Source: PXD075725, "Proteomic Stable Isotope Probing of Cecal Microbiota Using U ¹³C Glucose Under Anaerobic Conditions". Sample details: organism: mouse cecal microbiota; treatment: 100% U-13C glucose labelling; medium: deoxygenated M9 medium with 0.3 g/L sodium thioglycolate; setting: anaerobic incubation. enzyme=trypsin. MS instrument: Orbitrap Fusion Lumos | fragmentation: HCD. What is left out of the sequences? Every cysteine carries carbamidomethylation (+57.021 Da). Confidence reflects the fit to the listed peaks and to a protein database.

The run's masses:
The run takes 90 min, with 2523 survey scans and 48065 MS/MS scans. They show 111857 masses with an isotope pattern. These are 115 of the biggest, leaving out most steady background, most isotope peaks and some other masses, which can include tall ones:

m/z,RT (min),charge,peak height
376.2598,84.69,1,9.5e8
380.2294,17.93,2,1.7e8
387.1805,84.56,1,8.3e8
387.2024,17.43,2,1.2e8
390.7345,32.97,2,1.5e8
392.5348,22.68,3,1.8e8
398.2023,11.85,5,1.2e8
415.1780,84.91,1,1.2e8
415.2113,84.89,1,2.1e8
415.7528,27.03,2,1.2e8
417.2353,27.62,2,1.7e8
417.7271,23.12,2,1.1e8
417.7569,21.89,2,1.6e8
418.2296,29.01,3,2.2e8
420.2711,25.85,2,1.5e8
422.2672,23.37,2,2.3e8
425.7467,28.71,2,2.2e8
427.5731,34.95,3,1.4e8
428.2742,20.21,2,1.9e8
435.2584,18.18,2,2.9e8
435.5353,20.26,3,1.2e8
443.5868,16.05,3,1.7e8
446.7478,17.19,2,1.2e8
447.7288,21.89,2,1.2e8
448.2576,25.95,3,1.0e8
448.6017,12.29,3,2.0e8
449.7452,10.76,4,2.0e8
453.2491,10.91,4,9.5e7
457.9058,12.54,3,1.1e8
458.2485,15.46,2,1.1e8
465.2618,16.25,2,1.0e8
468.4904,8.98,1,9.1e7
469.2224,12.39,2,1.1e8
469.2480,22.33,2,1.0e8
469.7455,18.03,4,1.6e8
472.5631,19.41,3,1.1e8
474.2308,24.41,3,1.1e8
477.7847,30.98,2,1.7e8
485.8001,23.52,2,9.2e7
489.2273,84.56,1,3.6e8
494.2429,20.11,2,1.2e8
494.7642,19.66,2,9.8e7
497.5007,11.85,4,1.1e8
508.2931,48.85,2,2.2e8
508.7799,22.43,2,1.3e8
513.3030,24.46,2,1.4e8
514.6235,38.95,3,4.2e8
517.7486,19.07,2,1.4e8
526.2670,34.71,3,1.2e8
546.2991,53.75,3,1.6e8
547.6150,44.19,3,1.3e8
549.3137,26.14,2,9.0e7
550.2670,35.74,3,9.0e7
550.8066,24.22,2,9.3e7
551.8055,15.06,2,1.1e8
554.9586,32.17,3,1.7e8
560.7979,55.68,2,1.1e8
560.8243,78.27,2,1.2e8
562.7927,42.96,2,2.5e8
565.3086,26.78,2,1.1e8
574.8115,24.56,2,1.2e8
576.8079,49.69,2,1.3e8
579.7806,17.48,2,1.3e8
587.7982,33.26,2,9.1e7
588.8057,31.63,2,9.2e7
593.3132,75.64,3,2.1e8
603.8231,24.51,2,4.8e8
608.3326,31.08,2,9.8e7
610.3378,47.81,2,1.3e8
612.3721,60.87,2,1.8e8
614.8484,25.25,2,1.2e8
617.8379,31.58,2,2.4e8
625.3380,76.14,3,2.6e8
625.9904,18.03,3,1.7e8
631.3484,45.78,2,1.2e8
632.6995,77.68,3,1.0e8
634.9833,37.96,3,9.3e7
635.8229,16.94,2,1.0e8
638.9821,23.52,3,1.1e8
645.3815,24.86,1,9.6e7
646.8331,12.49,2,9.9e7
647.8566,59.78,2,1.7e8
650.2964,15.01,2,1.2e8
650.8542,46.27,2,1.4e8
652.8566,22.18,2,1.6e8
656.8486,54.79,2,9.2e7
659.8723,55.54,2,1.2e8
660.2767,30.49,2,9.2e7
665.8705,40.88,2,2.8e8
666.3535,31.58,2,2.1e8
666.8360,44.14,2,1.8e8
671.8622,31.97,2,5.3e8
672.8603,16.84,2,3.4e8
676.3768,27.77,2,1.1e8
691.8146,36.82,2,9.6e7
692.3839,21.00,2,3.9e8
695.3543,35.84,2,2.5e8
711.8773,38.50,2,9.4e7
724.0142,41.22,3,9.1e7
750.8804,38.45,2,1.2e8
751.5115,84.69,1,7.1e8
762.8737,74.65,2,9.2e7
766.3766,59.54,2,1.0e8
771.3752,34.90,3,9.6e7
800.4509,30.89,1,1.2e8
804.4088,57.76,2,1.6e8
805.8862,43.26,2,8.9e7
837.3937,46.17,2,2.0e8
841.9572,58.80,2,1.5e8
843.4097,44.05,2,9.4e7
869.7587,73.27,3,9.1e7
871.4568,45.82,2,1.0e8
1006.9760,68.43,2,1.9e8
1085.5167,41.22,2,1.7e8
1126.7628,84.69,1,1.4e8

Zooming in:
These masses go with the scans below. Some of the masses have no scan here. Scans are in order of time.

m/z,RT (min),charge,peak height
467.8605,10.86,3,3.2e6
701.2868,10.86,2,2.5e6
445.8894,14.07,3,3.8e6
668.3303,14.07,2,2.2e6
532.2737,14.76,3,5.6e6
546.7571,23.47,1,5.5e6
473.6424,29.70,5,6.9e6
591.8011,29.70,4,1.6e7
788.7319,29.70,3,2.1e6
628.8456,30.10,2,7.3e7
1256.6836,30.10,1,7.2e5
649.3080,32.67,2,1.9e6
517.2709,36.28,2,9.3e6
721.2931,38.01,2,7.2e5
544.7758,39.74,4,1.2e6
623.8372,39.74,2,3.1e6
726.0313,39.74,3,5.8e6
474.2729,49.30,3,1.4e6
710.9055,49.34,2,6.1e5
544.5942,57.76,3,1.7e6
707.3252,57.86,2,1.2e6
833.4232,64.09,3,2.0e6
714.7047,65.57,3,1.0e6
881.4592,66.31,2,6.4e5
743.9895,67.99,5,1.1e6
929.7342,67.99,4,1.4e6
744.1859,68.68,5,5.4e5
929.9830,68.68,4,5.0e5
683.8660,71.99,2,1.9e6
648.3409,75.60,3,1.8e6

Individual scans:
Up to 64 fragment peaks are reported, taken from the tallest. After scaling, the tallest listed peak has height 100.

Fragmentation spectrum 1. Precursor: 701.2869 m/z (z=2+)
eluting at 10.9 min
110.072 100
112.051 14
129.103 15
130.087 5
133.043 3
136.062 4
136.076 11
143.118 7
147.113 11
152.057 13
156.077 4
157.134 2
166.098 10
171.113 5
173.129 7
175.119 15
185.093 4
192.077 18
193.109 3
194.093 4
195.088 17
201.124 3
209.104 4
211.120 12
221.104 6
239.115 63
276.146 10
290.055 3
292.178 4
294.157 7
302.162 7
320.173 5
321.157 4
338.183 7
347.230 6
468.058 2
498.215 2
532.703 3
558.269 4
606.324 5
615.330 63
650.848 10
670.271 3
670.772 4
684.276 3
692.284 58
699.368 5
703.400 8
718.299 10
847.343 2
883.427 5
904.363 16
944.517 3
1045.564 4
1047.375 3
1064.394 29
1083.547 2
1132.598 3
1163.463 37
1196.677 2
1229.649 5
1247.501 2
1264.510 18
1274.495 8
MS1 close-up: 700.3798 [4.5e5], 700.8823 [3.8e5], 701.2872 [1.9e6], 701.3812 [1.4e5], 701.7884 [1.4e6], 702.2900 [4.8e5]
Interpreted peaks: 110.072 imm H, 239.115 b2, 692.284 precursor-H2O++, 1163.463 y9, 1064.394 b9, 1264.510 y10, 904.363 y7, 175.119 y1, 211.120 a2, 136.076 imm Y, 718.299 y5, 173.129 internal-TV-CO, 338.183 b3, 221.104 b2-H2O, 320.173 b3-H2O, 558.269 y4, 321.157 y2-NH3, 684.276 b6, 201.124 internal-TV, 532.703 b9++, 133.043 imm C(cam), 1047.375 y8-NH3, 498.215 b4, 847.343 y6
Candidate sequences:
  HTVCGECGYYR (99%)

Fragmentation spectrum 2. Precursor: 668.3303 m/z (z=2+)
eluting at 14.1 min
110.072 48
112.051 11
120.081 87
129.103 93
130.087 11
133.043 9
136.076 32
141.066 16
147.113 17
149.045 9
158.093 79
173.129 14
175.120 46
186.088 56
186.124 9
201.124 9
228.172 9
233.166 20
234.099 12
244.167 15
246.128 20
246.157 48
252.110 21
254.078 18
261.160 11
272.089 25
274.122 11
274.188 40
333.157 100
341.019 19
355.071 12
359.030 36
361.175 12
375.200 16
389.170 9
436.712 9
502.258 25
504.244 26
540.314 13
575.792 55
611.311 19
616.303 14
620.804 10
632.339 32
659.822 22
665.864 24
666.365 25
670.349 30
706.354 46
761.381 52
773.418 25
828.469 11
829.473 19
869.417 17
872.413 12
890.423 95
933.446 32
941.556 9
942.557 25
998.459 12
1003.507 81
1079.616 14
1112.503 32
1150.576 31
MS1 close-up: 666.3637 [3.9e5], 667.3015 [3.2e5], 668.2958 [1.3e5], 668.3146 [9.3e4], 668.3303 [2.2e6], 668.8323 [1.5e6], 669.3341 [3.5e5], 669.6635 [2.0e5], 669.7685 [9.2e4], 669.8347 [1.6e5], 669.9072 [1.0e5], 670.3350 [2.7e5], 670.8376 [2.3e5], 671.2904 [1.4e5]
Interpreted peaks: 333.157 b3, 890.423 y7, 120.081 imm F, 1003.507 y8, 158.093 a2, 186.088 b2, 575.792 y9++, 761.381 y6, 246.157 y2, 175.120 y1, 632.339 y5, 1150.576 y9, 504.244 y4, 502.258 y8++, 659.822 precursor-NH3++, 233.166 internal-FL-CO, 611.311 y10++, 375.200 y3, 872.413 y7-H2O, 261.160 internal-FL, 436.712 y7-H2O++
Candidate sequences:
  NAFLEEKEEAR (99%)

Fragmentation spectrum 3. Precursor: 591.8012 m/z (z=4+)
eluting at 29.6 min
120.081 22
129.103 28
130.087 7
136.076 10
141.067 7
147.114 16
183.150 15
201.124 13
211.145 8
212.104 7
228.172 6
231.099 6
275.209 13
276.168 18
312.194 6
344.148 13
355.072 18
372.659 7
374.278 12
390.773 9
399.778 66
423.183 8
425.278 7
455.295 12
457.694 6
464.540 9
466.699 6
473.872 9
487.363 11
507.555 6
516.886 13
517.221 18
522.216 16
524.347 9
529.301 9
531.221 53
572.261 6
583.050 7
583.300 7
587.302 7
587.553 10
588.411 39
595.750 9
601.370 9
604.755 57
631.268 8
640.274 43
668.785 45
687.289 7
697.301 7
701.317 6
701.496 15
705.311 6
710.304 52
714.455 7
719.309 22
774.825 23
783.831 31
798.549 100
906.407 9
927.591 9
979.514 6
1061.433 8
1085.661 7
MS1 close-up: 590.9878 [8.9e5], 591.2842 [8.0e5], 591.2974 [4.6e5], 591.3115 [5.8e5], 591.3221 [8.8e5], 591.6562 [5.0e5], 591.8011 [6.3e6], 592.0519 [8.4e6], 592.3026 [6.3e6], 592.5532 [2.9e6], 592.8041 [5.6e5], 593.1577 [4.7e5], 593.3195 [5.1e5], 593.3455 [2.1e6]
Interpreted peaks: 798.549 y7, 399.778 y7++, 604.755 b10++, 531.221 b9++, 710.304 b13-H2O++, 668.785 b12++, 640.274 b11++, 588.411 y5, 783.831 b14++, 129.103 y1-H2O, 774.825 b14-H2O++, 719.309 b13++, 120.081 imm F, 522.216 b9-H2O++, 147.114 y1, 701.496 y6, 183.150 internal-PL-CO, 344.148 b5++, 275.209 y2, 374.278 y3, 455.295 y8-H2O++, 487.363 y4, 136.076 imm Y, 587.553 precursor-NH3++++, 524.347 internal-PLTIV, 927.591 y8, 390.773 y7-H2O++, 595.750 b10-H2O++, 1061.433 b9, 423.183 b7++, 211.145 internal-PL, 631.268 b11-H2O++, 587.302 precursor-H2O++++, 130.087 y1-NH3, 425.278 internal-PLTI, 372.659 b6++, 687.289 b5, 1085.661 y10, 457.694 b8-H2O++, 231.099 internal-TE, 572.261 b4, 312.194 internal-PLT, 466.699 b8++, 228.172 internal-VK
Candidate sequences:
  YRDHDGTSEFAGTEPLTIVKK (99%)

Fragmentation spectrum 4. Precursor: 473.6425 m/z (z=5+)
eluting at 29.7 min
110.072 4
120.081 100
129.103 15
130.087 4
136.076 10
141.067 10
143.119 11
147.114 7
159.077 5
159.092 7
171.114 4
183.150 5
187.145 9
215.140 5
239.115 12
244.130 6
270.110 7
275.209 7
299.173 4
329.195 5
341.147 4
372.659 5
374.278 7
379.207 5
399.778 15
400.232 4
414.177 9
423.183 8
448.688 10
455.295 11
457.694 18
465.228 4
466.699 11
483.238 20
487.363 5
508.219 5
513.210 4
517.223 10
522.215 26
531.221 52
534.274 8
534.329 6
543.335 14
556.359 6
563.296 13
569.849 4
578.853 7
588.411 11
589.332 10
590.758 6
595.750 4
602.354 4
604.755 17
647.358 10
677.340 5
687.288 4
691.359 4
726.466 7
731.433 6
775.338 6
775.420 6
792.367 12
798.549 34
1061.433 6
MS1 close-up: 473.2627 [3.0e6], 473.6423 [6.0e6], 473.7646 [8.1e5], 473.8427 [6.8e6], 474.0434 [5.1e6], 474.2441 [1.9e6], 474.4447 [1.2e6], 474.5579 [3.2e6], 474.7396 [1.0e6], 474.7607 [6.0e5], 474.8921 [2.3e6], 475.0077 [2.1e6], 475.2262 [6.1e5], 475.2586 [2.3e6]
The same neutral mass as scan 3, in a different charge state and at about the same time. The peaks in common include that scan's b10++, y1, y2, y3, y4, y5, y7 and y7++.
Interpreted peaks: 120.081 imm F, 531.221 b9++, 798.549 y7, 522.215 b9-H2O++, 457.694 b8-H2O++, 604.755 b10++, 399.778 y7++, 129.103 y1-H2O, 543.335 y10++, 455.295 y8-H2O++, 588.411 y5, 466.699 b8++, 136.076 imm Y, 141.067 internal-GT-H2O, 187.145 internal-LT-CO, 414.177 b7-H2O++, 423.183 b7++, 147.114 y1, 275.209 y2, 374.278 y3, 578.853 y11++, 534.329 y10-H2O++, 1061.433 b9, 372.659 b6++, 487.363 y4, 215.140 internal-LT, 159.077 internal-GT, 569.849 y11-H2O++, 687.288 b5, 595.750 b10-H2O++, 110.072 imm H, 130.087 y1-NH3
Candidate sequences:
  YRDHDGTSEFAGTEPLTIVKK (99%)

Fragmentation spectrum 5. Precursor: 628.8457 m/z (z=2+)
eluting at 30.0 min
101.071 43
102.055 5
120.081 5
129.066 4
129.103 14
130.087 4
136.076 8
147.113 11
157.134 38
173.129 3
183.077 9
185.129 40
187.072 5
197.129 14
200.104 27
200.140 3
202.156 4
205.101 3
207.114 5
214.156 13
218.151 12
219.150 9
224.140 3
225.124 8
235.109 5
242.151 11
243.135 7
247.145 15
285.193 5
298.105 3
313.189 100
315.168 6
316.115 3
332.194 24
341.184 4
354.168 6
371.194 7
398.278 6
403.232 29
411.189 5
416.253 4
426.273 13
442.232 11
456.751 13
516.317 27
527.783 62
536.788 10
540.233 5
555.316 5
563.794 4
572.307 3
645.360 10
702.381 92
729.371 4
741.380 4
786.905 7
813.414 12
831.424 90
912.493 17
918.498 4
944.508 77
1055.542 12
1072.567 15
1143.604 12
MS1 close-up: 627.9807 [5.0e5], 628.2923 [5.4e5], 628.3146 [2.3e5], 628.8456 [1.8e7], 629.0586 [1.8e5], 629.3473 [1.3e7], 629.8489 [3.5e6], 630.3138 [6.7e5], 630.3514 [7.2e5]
Interpreted peaks: 313.189 b3, 702.381 y7, 831.424 y8, 944.508 y9, 527.783 y10-H2O++, 101.071 imm Q, 185.129 b2, 157.134 a2, 403.232 y4, 516.317 y5, 200.104 internal-AQ, 332.194 y3, 1072.567 y10, 129.103 y1-H2O, 426.273 b4, 214.156 internal-QL-CO, 813.414 y8-H2O, 1143.604 y11, 1055.542 y10-NH3, 218.151 y2, 242.151 internal-QL, 442.232 internal-AQLE, 147.113 y1, 536.788 y10++, 645.360 y6, 225.124 internal-LE-H2O, 243.135 internal-LE, 371.194 internal-QLE, 398.278 a4, 315.168 y3-NH3, 102.055 imm E, 555.316 b5, 187.072 internal-EG, 285.193 a3, 563.794 y11-NH3++, 130.087 y1-NH3, 741.380 b7, 200.140 y2-H2O, 298.105 internal-EGE-H2O, 316.115 internal-EGE, 572.307 y11++
Candidate sequences:
  IAQLEGELANAK (99%)

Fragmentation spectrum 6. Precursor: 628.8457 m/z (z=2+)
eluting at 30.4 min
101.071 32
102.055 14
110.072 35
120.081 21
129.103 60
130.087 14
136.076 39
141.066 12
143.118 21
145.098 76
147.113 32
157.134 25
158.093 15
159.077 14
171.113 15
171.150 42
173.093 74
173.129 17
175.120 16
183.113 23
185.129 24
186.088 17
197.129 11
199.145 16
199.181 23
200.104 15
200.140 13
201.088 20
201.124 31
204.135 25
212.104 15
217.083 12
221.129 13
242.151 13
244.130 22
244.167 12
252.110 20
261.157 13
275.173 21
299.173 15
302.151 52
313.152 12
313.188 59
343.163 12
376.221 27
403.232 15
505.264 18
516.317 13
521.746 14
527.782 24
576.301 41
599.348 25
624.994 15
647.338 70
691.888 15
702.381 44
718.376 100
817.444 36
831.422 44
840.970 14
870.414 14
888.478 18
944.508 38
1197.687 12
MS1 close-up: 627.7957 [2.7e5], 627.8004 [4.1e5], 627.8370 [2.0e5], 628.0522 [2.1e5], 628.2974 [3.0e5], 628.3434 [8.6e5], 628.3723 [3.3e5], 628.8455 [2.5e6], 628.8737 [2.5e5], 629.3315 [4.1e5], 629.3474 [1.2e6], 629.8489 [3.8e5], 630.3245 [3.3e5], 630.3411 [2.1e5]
The same precursor as scan 5 and at about the same time. Recurring here: scan 5's b2, b3, y1, y4, y5, y7, y8 and y9.
Interpreted peaks: 129.103 y1-H2O, 313.188 b3, 831.422 y8, 702.381 y7, 944.508 y9, 101.071 imm Q, 147.113 y1, 201.124 y2-NH3, 157.134 a2, 527.782 y10-H2O++, 185.129 b2, 403.232 y4, 299.173 internal-LAN, 102.055 imm E, 130.087 y1-NH3, 200.140 y2-H2O, 516.317 y5
Candidate sequences:
  IAQLEGELANAK (99%)

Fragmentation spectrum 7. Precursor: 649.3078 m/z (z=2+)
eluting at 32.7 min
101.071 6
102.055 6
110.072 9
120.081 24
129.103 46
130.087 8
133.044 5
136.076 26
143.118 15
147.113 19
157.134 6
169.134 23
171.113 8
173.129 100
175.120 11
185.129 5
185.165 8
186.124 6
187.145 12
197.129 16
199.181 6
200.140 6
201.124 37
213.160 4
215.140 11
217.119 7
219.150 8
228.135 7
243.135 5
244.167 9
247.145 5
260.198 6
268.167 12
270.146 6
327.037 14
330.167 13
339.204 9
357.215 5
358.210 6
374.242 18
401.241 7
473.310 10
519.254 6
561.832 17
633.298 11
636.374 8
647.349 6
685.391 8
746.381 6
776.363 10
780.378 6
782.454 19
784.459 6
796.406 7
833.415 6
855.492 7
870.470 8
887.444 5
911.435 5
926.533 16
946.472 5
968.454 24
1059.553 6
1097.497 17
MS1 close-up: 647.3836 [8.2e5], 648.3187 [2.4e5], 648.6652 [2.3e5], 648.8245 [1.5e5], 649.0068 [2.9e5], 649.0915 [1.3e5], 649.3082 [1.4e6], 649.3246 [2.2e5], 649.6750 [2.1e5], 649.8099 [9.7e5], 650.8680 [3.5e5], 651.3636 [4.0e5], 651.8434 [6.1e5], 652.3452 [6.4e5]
Interpreted peaks: 173.129 a2, 129.103 y1-H2O, 201.124 b2, 136.076 imm Y, 968.454 y8, 147.113 y1, 374.242 y3, 1097.497 y9, 330.167 b3, 473.310 y4, 636.374 y5, 130.087 y1-NH3, 796.406 y6, 260.198 y2, 102.055 imm E, 911.435 y7, 357.215 y3-NH3, 133.044 imm C(cam)
Candidate sequences:
  SLEGDCYVNLK (99%)

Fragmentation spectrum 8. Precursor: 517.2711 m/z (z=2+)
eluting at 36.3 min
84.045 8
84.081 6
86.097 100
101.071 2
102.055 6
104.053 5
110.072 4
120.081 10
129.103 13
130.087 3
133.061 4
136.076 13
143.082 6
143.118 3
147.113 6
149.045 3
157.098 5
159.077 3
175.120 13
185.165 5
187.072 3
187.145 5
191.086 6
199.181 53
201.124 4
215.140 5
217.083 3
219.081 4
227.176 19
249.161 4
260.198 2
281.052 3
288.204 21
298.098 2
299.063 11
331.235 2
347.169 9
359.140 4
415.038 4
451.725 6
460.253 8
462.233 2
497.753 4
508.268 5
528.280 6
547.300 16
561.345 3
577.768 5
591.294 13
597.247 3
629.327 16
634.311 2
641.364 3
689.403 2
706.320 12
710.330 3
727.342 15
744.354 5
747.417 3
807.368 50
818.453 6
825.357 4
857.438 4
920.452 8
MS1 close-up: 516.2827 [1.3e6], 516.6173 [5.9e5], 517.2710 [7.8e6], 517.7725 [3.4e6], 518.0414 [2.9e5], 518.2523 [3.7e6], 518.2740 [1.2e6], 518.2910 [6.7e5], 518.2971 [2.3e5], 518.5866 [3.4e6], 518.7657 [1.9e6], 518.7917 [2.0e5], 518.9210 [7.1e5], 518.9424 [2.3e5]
Interpreted peaks: 86.097 imm L/I, 199.181 a2, 807.368 y7, 227.176 b2, 175.120 y1, 591.294 y5, 706.320 y6, 347.169 y3, 920.452 y8, 460.253 y4, 451.725 y8-H2O++, 508.268 precursor-H2O++, 215.140 internal-LT, 104.053 imm M, 187.145 internal-LT-CO, 217.083 internal-TD
Candidate sequences:
  ILTDMIGDR (99%)

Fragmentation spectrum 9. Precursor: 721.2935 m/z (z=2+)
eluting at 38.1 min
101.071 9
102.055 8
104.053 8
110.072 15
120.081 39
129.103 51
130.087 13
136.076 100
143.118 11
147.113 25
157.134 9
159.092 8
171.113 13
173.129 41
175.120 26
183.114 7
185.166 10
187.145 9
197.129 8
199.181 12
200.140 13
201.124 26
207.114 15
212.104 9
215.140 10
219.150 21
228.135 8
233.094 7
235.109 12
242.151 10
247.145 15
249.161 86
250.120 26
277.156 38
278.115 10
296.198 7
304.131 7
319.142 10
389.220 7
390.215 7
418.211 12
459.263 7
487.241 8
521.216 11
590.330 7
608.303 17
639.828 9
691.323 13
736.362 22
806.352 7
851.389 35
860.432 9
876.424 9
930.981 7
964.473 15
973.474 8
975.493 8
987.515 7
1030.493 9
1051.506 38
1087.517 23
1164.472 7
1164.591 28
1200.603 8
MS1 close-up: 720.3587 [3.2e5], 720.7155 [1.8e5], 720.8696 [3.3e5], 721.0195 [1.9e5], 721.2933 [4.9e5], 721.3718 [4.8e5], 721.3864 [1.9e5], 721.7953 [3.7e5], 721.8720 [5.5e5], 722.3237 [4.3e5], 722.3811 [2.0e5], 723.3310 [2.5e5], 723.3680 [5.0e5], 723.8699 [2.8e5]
Interpreted peaks: 136.076 imm Y, 250.120 a2, 175.120 y1, 691.323 y6, 521.216 y4, 278.115 b2, 102.055 imm E, 159.092 imm W, 806.352 y7, 1164.472 y10
Candidate sequences:
  NYGDWDGIGECR (90%)
Likely also present: YILSLDQGTTSSR, 2+, precursor 720.87. Ions: 277.156 b2, 608.303 y6, 736.362 y7, 851.389 y8, 964.473 y9, 1051.506 y10, 1164.591 y11

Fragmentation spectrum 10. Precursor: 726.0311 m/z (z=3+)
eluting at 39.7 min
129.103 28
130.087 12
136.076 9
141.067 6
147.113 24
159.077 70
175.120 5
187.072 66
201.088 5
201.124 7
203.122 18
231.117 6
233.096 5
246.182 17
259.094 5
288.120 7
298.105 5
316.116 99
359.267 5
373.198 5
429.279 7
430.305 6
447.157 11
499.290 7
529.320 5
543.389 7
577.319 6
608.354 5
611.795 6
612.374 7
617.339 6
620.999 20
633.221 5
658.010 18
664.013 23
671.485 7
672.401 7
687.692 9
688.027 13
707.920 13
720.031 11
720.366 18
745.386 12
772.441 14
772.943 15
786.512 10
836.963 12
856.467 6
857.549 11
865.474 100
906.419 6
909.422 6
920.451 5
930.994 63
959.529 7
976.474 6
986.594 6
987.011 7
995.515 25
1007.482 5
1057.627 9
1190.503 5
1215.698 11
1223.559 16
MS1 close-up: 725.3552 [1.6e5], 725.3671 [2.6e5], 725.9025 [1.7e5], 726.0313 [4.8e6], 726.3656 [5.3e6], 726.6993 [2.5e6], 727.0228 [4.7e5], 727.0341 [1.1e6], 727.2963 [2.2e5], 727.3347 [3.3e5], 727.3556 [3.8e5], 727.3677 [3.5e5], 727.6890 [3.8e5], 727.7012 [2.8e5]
Interpreted peaks: 865.474 y17++, 316.116 b3, 159.077 a2, 187.072 b2, 930.994 y18++, 129.103 y1-H2O, 995.515 y19++, 147.113 y1, 664.013 y19+++, 620.999 y18+++, 720.366 precursor-NH3+++, 246.182 y2, 772.943 y15++ iso1, 772.441 y15++, 688.027 y20+++ iso1, 707.920 y14++, 836.963 y16++, 130.087 y1-NH3, 857.549 y8, 447.157 b4, 1215.698 y12, 720.031 precursor-H2O+++, 786.512 y7, 1057.627 y10, 687.692 y20+++, 543.389 y5, 429.279 y8++, 671.485 y6, 987.011 y19-NH3++, 672.401 y13++, 288.120 a3, 986.594 y9, 430.305 y4, 856.467 y17-H2O++, 909.422 b18++, 201.088 internal-AE, 298.105 b3-H2O, 529.320 y10++, 1190.503 b12, 608.354 y12++, 359.267 y3, 633.221 b6, 259.094 internal-EE
Candidate sequences:
  DAEMGEEAKSAAEADKLAIVK (99%)

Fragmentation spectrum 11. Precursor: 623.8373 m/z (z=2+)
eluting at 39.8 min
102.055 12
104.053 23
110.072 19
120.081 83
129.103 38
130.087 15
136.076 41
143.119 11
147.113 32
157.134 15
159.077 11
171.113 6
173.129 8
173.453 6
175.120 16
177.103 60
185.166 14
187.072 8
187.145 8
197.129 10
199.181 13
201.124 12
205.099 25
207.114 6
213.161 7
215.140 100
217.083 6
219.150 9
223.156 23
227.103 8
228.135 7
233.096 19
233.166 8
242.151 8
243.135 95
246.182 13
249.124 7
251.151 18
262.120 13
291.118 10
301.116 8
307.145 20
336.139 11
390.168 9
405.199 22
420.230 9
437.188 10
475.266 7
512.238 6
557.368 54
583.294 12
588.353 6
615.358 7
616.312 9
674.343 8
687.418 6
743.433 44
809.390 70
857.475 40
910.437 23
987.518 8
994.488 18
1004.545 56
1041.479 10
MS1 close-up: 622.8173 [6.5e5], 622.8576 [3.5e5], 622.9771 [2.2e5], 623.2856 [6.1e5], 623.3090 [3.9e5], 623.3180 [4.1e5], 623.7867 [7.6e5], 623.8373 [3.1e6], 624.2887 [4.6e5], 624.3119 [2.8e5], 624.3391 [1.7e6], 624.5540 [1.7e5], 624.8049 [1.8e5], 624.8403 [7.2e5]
Interpreted peaks: 215.140 a2, 243.135 b2, 120.081 imm F, 1004.545 y9, 557.368 y5, 743.433 y7, 857.475 y8, 129.103 y1-H2O, 147.113 y1, 130.087 y1-NH3, 185.166 internal-IV-CO, 246.182 y2, 262.120 internal-FN, 102.055 imm E, 159.077 internal-GE-CO, 187.072 internal-GE, 987.518 y9-NH3, 301.116 internal-NGE, 227.103 internal-EP, 213.161 internal-IV
Candidate sequences:
  LEFNGEPTIVK (99%)

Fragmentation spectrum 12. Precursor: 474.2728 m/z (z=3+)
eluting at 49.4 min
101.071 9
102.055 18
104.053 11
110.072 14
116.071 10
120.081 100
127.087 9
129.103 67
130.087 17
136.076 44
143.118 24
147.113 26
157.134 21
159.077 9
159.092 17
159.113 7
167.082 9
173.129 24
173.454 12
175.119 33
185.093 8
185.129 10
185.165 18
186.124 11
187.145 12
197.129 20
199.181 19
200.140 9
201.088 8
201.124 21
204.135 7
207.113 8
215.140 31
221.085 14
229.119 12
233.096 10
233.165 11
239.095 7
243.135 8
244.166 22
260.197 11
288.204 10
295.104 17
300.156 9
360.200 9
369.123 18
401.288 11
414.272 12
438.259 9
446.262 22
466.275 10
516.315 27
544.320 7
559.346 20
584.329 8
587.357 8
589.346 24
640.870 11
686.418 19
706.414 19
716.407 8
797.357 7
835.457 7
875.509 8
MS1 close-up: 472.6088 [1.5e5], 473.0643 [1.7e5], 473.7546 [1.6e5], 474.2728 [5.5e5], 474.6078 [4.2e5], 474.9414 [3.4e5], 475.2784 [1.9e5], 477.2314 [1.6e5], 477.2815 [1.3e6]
Interpreted peaks: 120.081 imm F, 129.103 y1-H2O, 147.113 y1, 446.262 y4, 559.346 y5, 706.414 y6, 102.055 imm E, 130.087 y1-NH3, 414.272 b4, 260.197 y2, 200.140 b2, 300.156 internal-IDA, 835.457 y7
Candidate sequences:
  AKLTTAEFIDAIK (99%)

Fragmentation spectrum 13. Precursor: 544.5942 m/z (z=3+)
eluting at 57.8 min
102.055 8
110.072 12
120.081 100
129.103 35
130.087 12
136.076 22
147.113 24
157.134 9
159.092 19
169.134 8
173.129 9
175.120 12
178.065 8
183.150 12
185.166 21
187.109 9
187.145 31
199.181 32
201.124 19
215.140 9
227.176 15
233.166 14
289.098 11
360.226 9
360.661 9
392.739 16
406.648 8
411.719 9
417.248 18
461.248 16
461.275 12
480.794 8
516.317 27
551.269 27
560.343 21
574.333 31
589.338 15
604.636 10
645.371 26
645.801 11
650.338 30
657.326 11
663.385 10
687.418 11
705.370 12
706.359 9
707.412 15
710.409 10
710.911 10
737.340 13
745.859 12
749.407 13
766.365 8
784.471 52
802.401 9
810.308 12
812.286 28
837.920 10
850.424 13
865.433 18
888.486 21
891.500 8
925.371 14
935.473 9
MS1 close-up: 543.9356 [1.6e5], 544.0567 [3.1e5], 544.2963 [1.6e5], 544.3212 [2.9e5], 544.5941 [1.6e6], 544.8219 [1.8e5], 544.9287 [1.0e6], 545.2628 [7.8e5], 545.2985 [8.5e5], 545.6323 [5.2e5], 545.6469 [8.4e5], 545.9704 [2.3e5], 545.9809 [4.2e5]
Interpreted peaks: no ion series assigned
Candidate sequences: not identified
Several fragments fit a peptide of similar m/z: WAIDHNIPLLTNAR, 3+, precursor 545.30. Ions: 175.120 y1, 461.248 y4, 574.333 y5, 687.418 y6, 737.340 b6, 784.471 y7, 850.424 b7

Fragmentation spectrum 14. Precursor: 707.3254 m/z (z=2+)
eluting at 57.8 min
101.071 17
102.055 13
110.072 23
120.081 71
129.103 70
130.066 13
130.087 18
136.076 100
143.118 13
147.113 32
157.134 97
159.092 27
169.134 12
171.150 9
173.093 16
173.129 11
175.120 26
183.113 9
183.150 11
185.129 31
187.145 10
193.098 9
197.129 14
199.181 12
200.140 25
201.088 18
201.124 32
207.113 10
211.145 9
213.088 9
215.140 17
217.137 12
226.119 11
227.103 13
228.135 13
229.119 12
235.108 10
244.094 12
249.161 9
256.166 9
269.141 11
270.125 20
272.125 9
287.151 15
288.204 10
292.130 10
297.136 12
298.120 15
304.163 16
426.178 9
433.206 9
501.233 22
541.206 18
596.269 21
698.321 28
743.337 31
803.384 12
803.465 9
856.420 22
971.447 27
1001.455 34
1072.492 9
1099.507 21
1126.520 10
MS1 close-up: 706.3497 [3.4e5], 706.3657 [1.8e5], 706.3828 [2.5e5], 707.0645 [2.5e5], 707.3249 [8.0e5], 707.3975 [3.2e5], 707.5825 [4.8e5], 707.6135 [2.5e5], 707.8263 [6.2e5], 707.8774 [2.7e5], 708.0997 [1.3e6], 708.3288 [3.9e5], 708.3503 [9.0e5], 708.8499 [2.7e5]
Interpreted peaks: 136.076 imm Y, 120.081 imm F, 743.337 y5, 698.321 precursor-H2O++, 971.447 y7, 159.092 imm W, 175.120 y1, 856.420 y6, 596.269 y4, 1099.507 y8, 541.206 b4-NH3, 101.071 a1, 304.163 y2, 287.151 a2, 298.120 b2-NH3, 102.055 imm E, 297.136 b2-H2O, 426.178 b3-NH3, 433.206 y3
Candidate sequences:
  QWQDLFYEER (99%)

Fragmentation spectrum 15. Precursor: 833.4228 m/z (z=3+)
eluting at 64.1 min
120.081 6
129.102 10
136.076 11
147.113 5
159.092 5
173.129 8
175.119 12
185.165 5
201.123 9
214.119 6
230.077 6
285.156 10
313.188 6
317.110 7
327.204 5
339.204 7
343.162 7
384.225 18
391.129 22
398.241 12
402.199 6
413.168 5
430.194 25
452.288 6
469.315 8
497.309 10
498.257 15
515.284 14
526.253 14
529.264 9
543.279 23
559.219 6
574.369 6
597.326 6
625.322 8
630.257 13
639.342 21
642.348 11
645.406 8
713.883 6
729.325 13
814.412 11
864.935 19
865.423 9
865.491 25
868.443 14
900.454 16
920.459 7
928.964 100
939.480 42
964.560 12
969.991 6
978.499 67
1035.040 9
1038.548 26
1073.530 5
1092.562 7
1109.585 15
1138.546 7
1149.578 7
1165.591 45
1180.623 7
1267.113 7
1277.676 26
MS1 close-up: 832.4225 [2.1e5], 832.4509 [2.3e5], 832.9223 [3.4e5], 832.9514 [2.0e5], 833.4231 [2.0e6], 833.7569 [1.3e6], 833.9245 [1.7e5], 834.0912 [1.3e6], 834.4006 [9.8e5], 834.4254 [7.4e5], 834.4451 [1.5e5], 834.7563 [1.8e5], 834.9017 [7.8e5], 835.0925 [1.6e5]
Interpreted peaks: 928.964 y18++, 978.499 y19++, 430.194 b4, 865.491 y8, 543.279 b5, 864.935 y16++, 384.225 internal-NLVG, 900.454 y17++, 515.284 a5, 526.253 b5-NH3, 175.119 y1, 964.560 y9, 136.076 imm Y, 642.348 b6, 814.412 y15++, 1035.040 y20++, 201.123 b2, 173.129 a2, 645.406 y6, 625.322 b6-NH3, 343.162 internal-DNL, 1149.578 y22++, 317.110 internal-SDN, 920.459 y18-NH3++, 230.077 internal-DN, 574.369 y5, 969.991 y19-NH3++, 402.199 a4, 327.204 internal-NLV, 413.168 b4-NH3
Candidate sequences:
  LSDNLVGATSDTSCLVGYASALKR (99%)
Likely also present: MGSDPAAVAFDTLSSAK, 2+, precursor 834.40. Ions: 147.113 y1, 391.129 b4, 559.219 b6, 630.257 b7, 729.325 b8, 868.443 y8, 939.480 y9, 1038.548 y10, 1109.585 y11, 1180.623 y12, 1277.676 y13

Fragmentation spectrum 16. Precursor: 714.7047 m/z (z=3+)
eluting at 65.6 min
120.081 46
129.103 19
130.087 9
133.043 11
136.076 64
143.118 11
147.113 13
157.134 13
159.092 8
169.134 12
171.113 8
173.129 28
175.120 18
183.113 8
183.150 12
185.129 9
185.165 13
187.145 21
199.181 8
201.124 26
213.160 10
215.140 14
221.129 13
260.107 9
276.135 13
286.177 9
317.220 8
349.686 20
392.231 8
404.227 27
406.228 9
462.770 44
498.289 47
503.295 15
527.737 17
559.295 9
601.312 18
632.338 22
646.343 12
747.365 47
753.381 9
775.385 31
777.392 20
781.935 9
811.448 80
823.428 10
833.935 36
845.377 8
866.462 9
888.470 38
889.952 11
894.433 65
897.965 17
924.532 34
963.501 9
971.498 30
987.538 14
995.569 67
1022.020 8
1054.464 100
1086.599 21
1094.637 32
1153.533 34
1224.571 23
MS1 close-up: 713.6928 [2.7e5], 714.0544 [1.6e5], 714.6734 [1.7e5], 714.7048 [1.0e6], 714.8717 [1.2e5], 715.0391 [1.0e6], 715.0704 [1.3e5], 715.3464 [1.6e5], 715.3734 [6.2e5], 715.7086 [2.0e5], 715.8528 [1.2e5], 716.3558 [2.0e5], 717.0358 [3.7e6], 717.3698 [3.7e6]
Interpreted peaks: 120.081 imm F, 833.935 y15++, 971.498 y17++, 173.129 a2, 201.124 b2, 1086.599 y10, 777.392 y14++, 175.120 y1, 601.312 y5-H2O, 897.965 y16++, 183.113 b2-H2O, 1022.020 y18++
Candidate sequences:
  VTFQLNDTHPTVAVAELMR (90%)

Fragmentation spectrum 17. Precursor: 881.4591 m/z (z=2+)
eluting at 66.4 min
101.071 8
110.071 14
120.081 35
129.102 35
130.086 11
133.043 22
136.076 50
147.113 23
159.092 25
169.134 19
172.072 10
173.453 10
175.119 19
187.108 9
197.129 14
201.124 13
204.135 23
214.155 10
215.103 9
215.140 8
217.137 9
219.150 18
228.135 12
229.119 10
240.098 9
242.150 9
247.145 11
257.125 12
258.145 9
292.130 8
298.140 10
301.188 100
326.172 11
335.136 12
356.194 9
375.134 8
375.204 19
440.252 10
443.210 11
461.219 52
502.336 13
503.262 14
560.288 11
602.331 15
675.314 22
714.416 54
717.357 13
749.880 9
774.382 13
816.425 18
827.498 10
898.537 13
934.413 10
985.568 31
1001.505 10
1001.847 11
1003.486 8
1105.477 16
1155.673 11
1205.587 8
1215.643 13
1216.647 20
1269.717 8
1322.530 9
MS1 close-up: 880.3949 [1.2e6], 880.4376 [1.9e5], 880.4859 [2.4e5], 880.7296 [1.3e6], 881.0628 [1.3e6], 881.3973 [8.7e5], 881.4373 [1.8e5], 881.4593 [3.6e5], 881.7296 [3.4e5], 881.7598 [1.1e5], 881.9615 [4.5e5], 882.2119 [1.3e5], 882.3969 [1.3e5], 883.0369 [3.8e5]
Interpreted peaks: 714.416 y6, 136.076 imm Y, 985.568 y9, 175.119 y1, 898.537 y8, 502.336 y4, 335.136 b3, 1155.673 y11, 326.172 internal-IPD, 827.498 y7, 172.072 b2, 258.145 internal-GLS, 1269.717 y12, 375.134 b4-NH3
Candidate sequences:
  NGYGTNGLSAIPDTLLR (99%)
Likely also present: FVQQVDVLDCLGCGNCVDVCPGK, 3+, precursor 880.40. Ions: 147.113 y1, 204.135 y2, 247.145 b2, 301.188 y3, 375.204 b3, 461.219 y4, 503.262 b4, 560.288 y5, 602.331 b5, 675.314 y6, 717.357 b6, 774.382 y7, 816.425 b7, 934.413 y8, 1105.477 y10, 1322.530 y12

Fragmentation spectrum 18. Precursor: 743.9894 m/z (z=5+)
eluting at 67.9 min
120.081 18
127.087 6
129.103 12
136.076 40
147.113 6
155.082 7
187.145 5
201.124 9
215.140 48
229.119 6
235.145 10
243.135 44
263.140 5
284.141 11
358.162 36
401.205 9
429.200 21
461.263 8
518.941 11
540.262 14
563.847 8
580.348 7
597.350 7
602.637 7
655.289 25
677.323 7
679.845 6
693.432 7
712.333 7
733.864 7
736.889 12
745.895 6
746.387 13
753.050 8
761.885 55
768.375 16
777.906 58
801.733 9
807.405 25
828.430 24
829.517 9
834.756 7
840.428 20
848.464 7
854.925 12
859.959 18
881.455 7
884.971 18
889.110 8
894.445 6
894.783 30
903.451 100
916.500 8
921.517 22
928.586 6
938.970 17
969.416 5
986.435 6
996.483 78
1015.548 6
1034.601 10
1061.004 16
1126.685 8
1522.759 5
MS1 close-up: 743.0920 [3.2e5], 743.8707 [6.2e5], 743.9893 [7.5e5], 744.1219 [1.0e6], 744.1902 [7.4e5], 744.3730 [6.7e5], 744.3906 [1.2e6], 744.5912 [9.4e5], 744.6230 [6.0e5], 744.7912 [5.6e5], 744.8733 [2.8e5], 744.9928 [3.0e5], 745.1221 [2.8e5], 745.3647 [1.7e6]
Interpreted peaks: 136.076 imm Y, 894.783 y24+++, 807.405 y22+++, 921.517 b10, 840.428 y23+++, 129.103 y1-H2O, 1034.601 b11, 829.517 y7, 1126.685 y10, 563.847 y10++, 753.050 y21+++, 155.082 b2, 580.348 b7, 693.432 b8, 147.113 y1, 127.087 a2, 928.586 y8
Candidate sequences:
  GPLGAALLNNLYVYNGAEHGHEANNPTVIDINKVK (90%)

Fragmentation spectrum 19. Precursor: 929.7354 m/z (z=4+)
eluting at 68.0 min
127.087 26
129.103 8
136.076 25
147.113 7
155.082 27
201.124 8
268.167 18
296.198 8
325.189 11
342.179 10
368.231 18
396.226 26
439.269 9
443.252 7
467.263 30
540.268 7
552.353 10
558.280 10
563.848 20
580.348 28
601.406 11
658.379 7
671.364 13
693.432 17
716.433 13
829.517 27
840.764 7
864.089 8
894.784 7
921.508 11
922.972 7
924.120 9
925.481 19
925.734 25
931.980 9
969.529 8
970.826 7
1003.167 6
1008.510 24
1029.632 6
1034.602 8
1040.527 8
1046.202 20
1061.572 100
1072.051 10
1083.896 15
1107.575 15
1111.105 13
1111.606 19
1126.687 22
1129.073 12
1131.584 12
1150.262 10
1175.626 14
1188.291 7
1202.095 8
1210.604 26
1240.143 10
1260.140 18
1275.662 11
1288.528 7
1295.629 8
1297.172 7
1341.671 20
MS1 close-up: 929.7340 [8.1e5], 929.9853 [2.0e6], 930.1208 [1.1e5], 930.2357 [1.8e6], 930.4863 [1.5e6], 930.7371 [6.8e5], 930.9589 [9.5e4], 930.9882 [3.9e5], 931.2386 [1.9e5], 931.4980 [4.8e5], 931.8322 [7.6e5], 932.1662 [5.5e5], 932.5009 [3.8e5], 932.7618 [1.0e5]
The same neutral mass as scan 18, at another charge and at about the same time. Recurring here: scan 18's b7, b8, b11, y1, y7, y10, y10++ and y24+++.
Interpreted peaks: 467.263 b6, 580.348 b7, 155.082 b2, 829.517 y7, 1210.604 y22++, 396.226 b5, 127.087 a2, 136.076 imm Y, 925.734 precursor-NH3++++ iso1, 1008.510 y27+++, 1126.687 y10, 1046.202 y28+++, 563.848 y10++, 1341.671 y24++, 925.481 precursor-NH3++++, 368.231 a5, 1260.140 y23++, 268.167 b3, 693.432 b8, 1107.575 y30+++, 1083.896 y29+++, 716.433 y6, 1129.073 y21++, 325.189 b4, 601.406 y5, 1072.051 y20++, 552.353 a7, 1150.262 y32+++, 342.179 internal-LNN, 439.269 a6, 129.103 y1-H2O, 1034.602 b11, 1202.095 y22-NH3++, 201.124 internal-TV, 1295.629 b25++, 864.089 b25+++, 894.784 y24+++, 147.113 y1, 1029.632 y9
Candidate sequences:
  GPLGAALLNNLYVYNGAEHGHEANNPTVIDINKVK (99%)

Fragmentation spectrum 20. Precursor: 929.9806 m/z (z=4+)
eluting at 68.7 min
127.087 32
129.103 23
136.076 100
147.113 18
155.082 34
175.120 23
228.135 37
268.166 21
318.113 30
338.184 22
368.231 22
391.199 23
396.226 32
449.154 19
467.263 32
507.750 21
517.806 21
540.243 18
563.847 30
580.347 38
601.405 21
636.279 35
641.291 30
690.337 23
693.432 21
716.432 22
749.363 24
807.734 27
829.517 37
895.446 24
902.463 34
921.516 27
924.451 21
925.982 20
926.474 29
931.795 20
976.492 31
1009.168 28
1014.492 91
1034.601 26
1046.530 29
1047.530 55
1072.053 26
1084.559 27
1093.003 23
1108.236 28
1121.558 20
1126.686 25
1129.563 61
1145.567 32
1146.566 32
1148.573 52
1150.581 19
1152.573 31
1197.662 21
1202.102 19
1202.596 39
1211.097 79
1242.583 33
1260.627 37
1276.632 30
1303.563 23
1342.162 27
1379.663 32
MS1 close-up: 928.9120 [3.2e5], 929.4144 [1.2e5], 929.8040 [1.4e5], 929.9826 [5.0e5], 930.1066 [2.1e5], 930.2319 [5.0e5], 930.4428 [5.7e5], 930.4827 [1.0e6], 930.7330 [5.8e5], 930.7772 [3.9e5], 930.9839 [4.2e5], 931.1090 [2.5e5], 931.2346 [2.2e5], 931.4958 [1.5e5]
Compared with scan 19, the neutral mass is about 0.98 Da heavier. Recurring here: scan 19's b11, y1, y5, y6, y7, y10, y10++ and y20++. Shifted by that mass, divided by the ion's charge: scan 19's y21++ to 1129.563, y22++ to 1211.097, y23++ to 1260.627, y24++ to 1342.162, y28+++ to 1046.530.
Interpreted peaks: 136.076 imm Y, 1211.097 y22++, 1129.563 y21++, 1202.596 y22-H2O++ iso1, 580.347 b7, 1260.627 y23++, 829.517 y7, 228.135 internal-LN, 155.082 b2, 467.263 b6, 127.087 a2, 1146.566 b22++, 396.226 b5, 976.492 b19-NH3++, 563.847 y10++, 1046.530 y28+++, 1342.162 y24++, 807.734 y22+++, 921.516 b10, 1072.053 y20++, 1034.601 b11, 1126.686 y10, 129.103 y1-H2O, 391.199 internal-NLY, 716.432 y6, 368.231 a5, 693.432 b8, 268.166 b3, 1197.662 b12, 601.405 y5, 1202.102 y22-H2O++, 1150.581 y32+++, 147.113 y1
Candidate sequences:
  GPLGAALLNNLYVYN[+0.9840]GAEHGHEANNPTVIDINKVK (95%)

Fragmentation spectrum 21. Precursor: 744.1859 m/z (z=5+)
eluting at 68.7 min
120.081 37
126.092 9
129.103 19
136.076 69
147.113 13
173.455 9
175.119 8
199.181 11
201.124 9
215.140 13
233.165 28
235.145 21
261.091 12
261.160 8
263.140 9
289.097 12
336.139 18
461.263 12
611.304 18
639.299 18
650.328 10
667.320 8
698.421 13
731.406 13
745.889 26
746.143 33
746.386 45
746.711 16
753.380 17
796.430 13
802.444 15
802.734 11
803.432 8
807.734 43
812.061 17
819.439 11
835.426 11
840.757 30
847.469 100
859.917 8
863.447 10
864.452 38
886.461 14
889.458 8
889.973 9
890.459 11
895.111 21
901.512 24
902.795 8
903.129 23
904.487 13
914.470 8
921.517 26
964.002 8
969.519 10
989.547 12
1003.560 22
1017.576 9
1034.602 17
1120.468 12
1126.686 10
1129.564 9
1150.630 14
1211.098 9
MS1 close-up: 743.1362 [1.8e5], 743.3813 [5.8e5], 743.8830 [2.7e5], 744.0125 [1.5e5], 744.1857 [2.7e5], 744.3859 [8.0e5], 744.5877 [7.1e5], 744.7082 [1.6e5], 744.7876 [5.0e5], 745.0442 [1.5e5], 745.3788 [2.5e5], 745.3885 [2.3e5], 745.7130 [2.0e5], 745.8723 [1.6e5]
Interpreted peaks: 136.076 imm Y, 807.734 y22+++, 840.757 y23+++, 921.517 b10, 895.111 y24+++, 129.103 y1-H2O, 753.380 y21+++, 1034.602 b11, 698.421 y6-H2O, 147.113 y1, 904.487 b10-NH3, 1126.686 y10, 1129.564 y21++, 1017.576 b11-NH3, 1211.098 y22++
Candidate sequences:
  GPLGAALLNNLYVYN[+0.9840]GAEHGHEANNPTVIDINKVK (45%)
  GPLGAALLNNLYVYNGAEHGHEAN[+0.9840]NPTVIDINKVK (5%)

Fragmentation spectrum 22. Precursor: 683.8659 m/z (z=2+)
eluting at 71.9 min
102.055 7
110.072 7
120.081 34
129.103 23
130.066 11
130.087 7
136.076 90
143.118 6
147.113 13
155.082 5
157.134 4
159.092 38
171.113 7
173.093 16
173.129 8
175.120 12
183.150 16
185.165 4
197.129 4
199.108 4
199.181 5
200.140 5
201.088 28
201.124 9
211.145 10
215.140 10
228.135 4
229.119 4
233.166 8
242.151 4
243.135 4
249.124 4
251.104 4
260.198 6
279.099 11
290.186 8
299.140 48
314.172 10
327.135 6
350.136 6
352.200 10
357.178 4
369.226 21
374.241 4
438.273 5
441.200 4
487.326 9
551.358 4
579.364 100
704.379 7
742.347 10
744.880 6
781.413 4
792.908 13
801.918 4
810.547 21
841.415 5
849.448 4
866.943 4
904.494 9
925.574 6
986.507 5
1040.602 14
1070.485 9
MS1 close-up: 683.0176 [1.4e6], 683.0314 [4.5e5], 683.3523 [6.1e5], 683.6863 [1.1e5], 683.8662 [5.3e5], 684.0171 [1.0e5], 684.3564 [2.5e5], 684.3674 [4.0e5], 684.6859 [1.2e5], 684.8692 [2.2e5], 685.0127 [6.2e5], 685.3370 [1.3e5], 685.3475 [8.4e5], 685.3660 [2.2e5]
Interpreted peaks: 136.076 imm Y, 299.140 a2, 129.103 y1-H2O, 810.547 y7, 1040.602 y9, 147.113 y1, 487.326 y4, 130.087 y1-NH3, 327.135 b2, 260.198 y2, 925.574 y8, 438.273 internal-PLIN, 441.200 internal-DDPL, 551.358 internal-PLINI
Candidate sequences:
  YYDDPLINIIK (99%)
Likely also present: AEIFPTSALEHFNVDNLK, 3+, precursor 682.35. Ions: 201.088 b2, 314.172 b3, 374.241 y3, 849.448 y7, 986.507 y8

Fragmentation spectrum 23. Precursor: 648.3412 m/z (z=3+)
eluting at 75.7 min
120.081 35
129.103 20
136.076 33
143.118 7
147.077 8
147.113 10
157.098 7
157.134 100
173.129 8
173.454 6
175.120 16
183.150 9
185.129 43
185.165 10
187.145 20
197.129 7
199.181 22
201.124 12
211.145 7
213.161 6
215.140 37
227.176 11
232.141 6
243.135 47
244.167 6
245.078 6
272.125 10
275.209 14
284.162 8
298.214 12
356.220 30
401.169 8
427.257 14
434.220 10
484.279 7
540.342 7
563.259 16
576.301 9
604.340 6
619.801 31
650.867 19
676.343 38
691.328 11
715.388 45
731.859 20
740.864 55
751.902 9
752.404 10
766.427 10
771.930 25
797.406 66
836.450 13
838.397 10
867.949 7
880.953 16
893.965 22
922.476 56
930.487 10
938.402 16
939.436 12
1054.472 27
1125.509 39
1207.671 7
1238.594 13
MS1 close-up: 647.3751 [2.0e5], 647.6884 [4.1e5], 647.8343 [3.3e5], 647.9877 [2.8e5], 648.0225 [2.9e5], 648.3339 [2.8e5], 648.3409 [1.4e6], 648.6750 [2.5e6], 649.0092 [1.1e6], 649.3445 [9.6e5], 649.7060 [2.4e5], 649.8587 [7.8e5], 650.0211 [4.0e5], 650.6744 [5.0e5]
Interpreted peaks: 922.476 y16++, 715.388 y12++, 771.930 y13++, 893.965 y15++, 129.103 a2, 650.867 y11++, 175.120 y1, 836.450 y14++, 272.125 b3, 401.169 b4, 157.098 b2
Candidate sequences:
  VGDEIEAVILTLDRDER (90%)

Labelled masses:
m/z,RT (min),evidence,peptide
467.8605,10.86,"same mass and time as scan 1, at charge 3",HTVCGECGYYR
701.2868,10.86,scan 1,HTVCGECGYYR
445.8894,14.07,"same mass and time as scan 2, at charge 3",NAFLEEKEEAR
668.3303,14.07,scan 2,NAFLEEKEEAR
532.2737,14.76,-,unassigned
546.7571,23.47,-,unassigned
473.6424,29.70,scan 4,YRDHDGTSEFAGTEPLTIVKK
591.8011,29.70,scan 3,YRDHDGTSEFAGTEPLTIVKK
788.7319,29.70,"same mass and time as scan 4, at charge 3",YRDHDGTSEFAGTEPLTIVKK
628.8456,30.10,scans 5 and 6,IAQLEGELANAK
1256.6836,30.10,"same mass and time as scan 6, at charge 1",IAQLEGELANAK
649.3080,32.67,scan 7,SLEGDCYVNLK
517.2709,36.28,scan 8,ILTDMIGDR
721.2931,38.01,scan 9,NYGDWDGIGECR
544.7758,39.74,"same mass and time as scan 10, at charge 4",DAEMGEEAKSAAEADKLAIVK
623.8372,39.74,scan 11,LEFNGEPTIVK
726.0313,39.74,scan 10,DAEMGEEAKSAAEADKLAIVK
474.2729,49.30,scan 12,AKLTTAEFIDAIK
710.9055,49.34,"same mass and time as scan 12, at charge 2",AKLTTAEFIDAIK
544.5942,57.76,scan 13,unassigned
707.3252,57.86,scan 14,QWQDLFYEER
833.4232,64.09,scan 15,LSDNLVGATSDTSCLVGYASALKR
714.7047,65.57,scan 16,VTFQLNDTHPTVAVAELMR
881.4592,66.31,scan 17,NGYGTNGLSAIPDTLLR
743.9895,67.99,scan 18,GPLGAALLNNLYVYNGAEHGHEANNPTVIDINKVK
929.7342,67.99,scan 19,GPLGAALLNNLYVYNGAEHGHEANNPTVIDINKVK
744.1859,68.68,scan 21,GPLGAALLNNLYVYN[+0.9840]GAEHGHEANNPTVIDINKVK (only a guess)
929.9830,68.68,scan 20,GPLGAALLNNLYVYN[+0.9840]GAEHGHEANNPTVIDINKVK
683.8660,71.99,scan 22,YYDDPLINIIK
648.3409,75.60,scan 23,VGDEIEAVILTLDRDER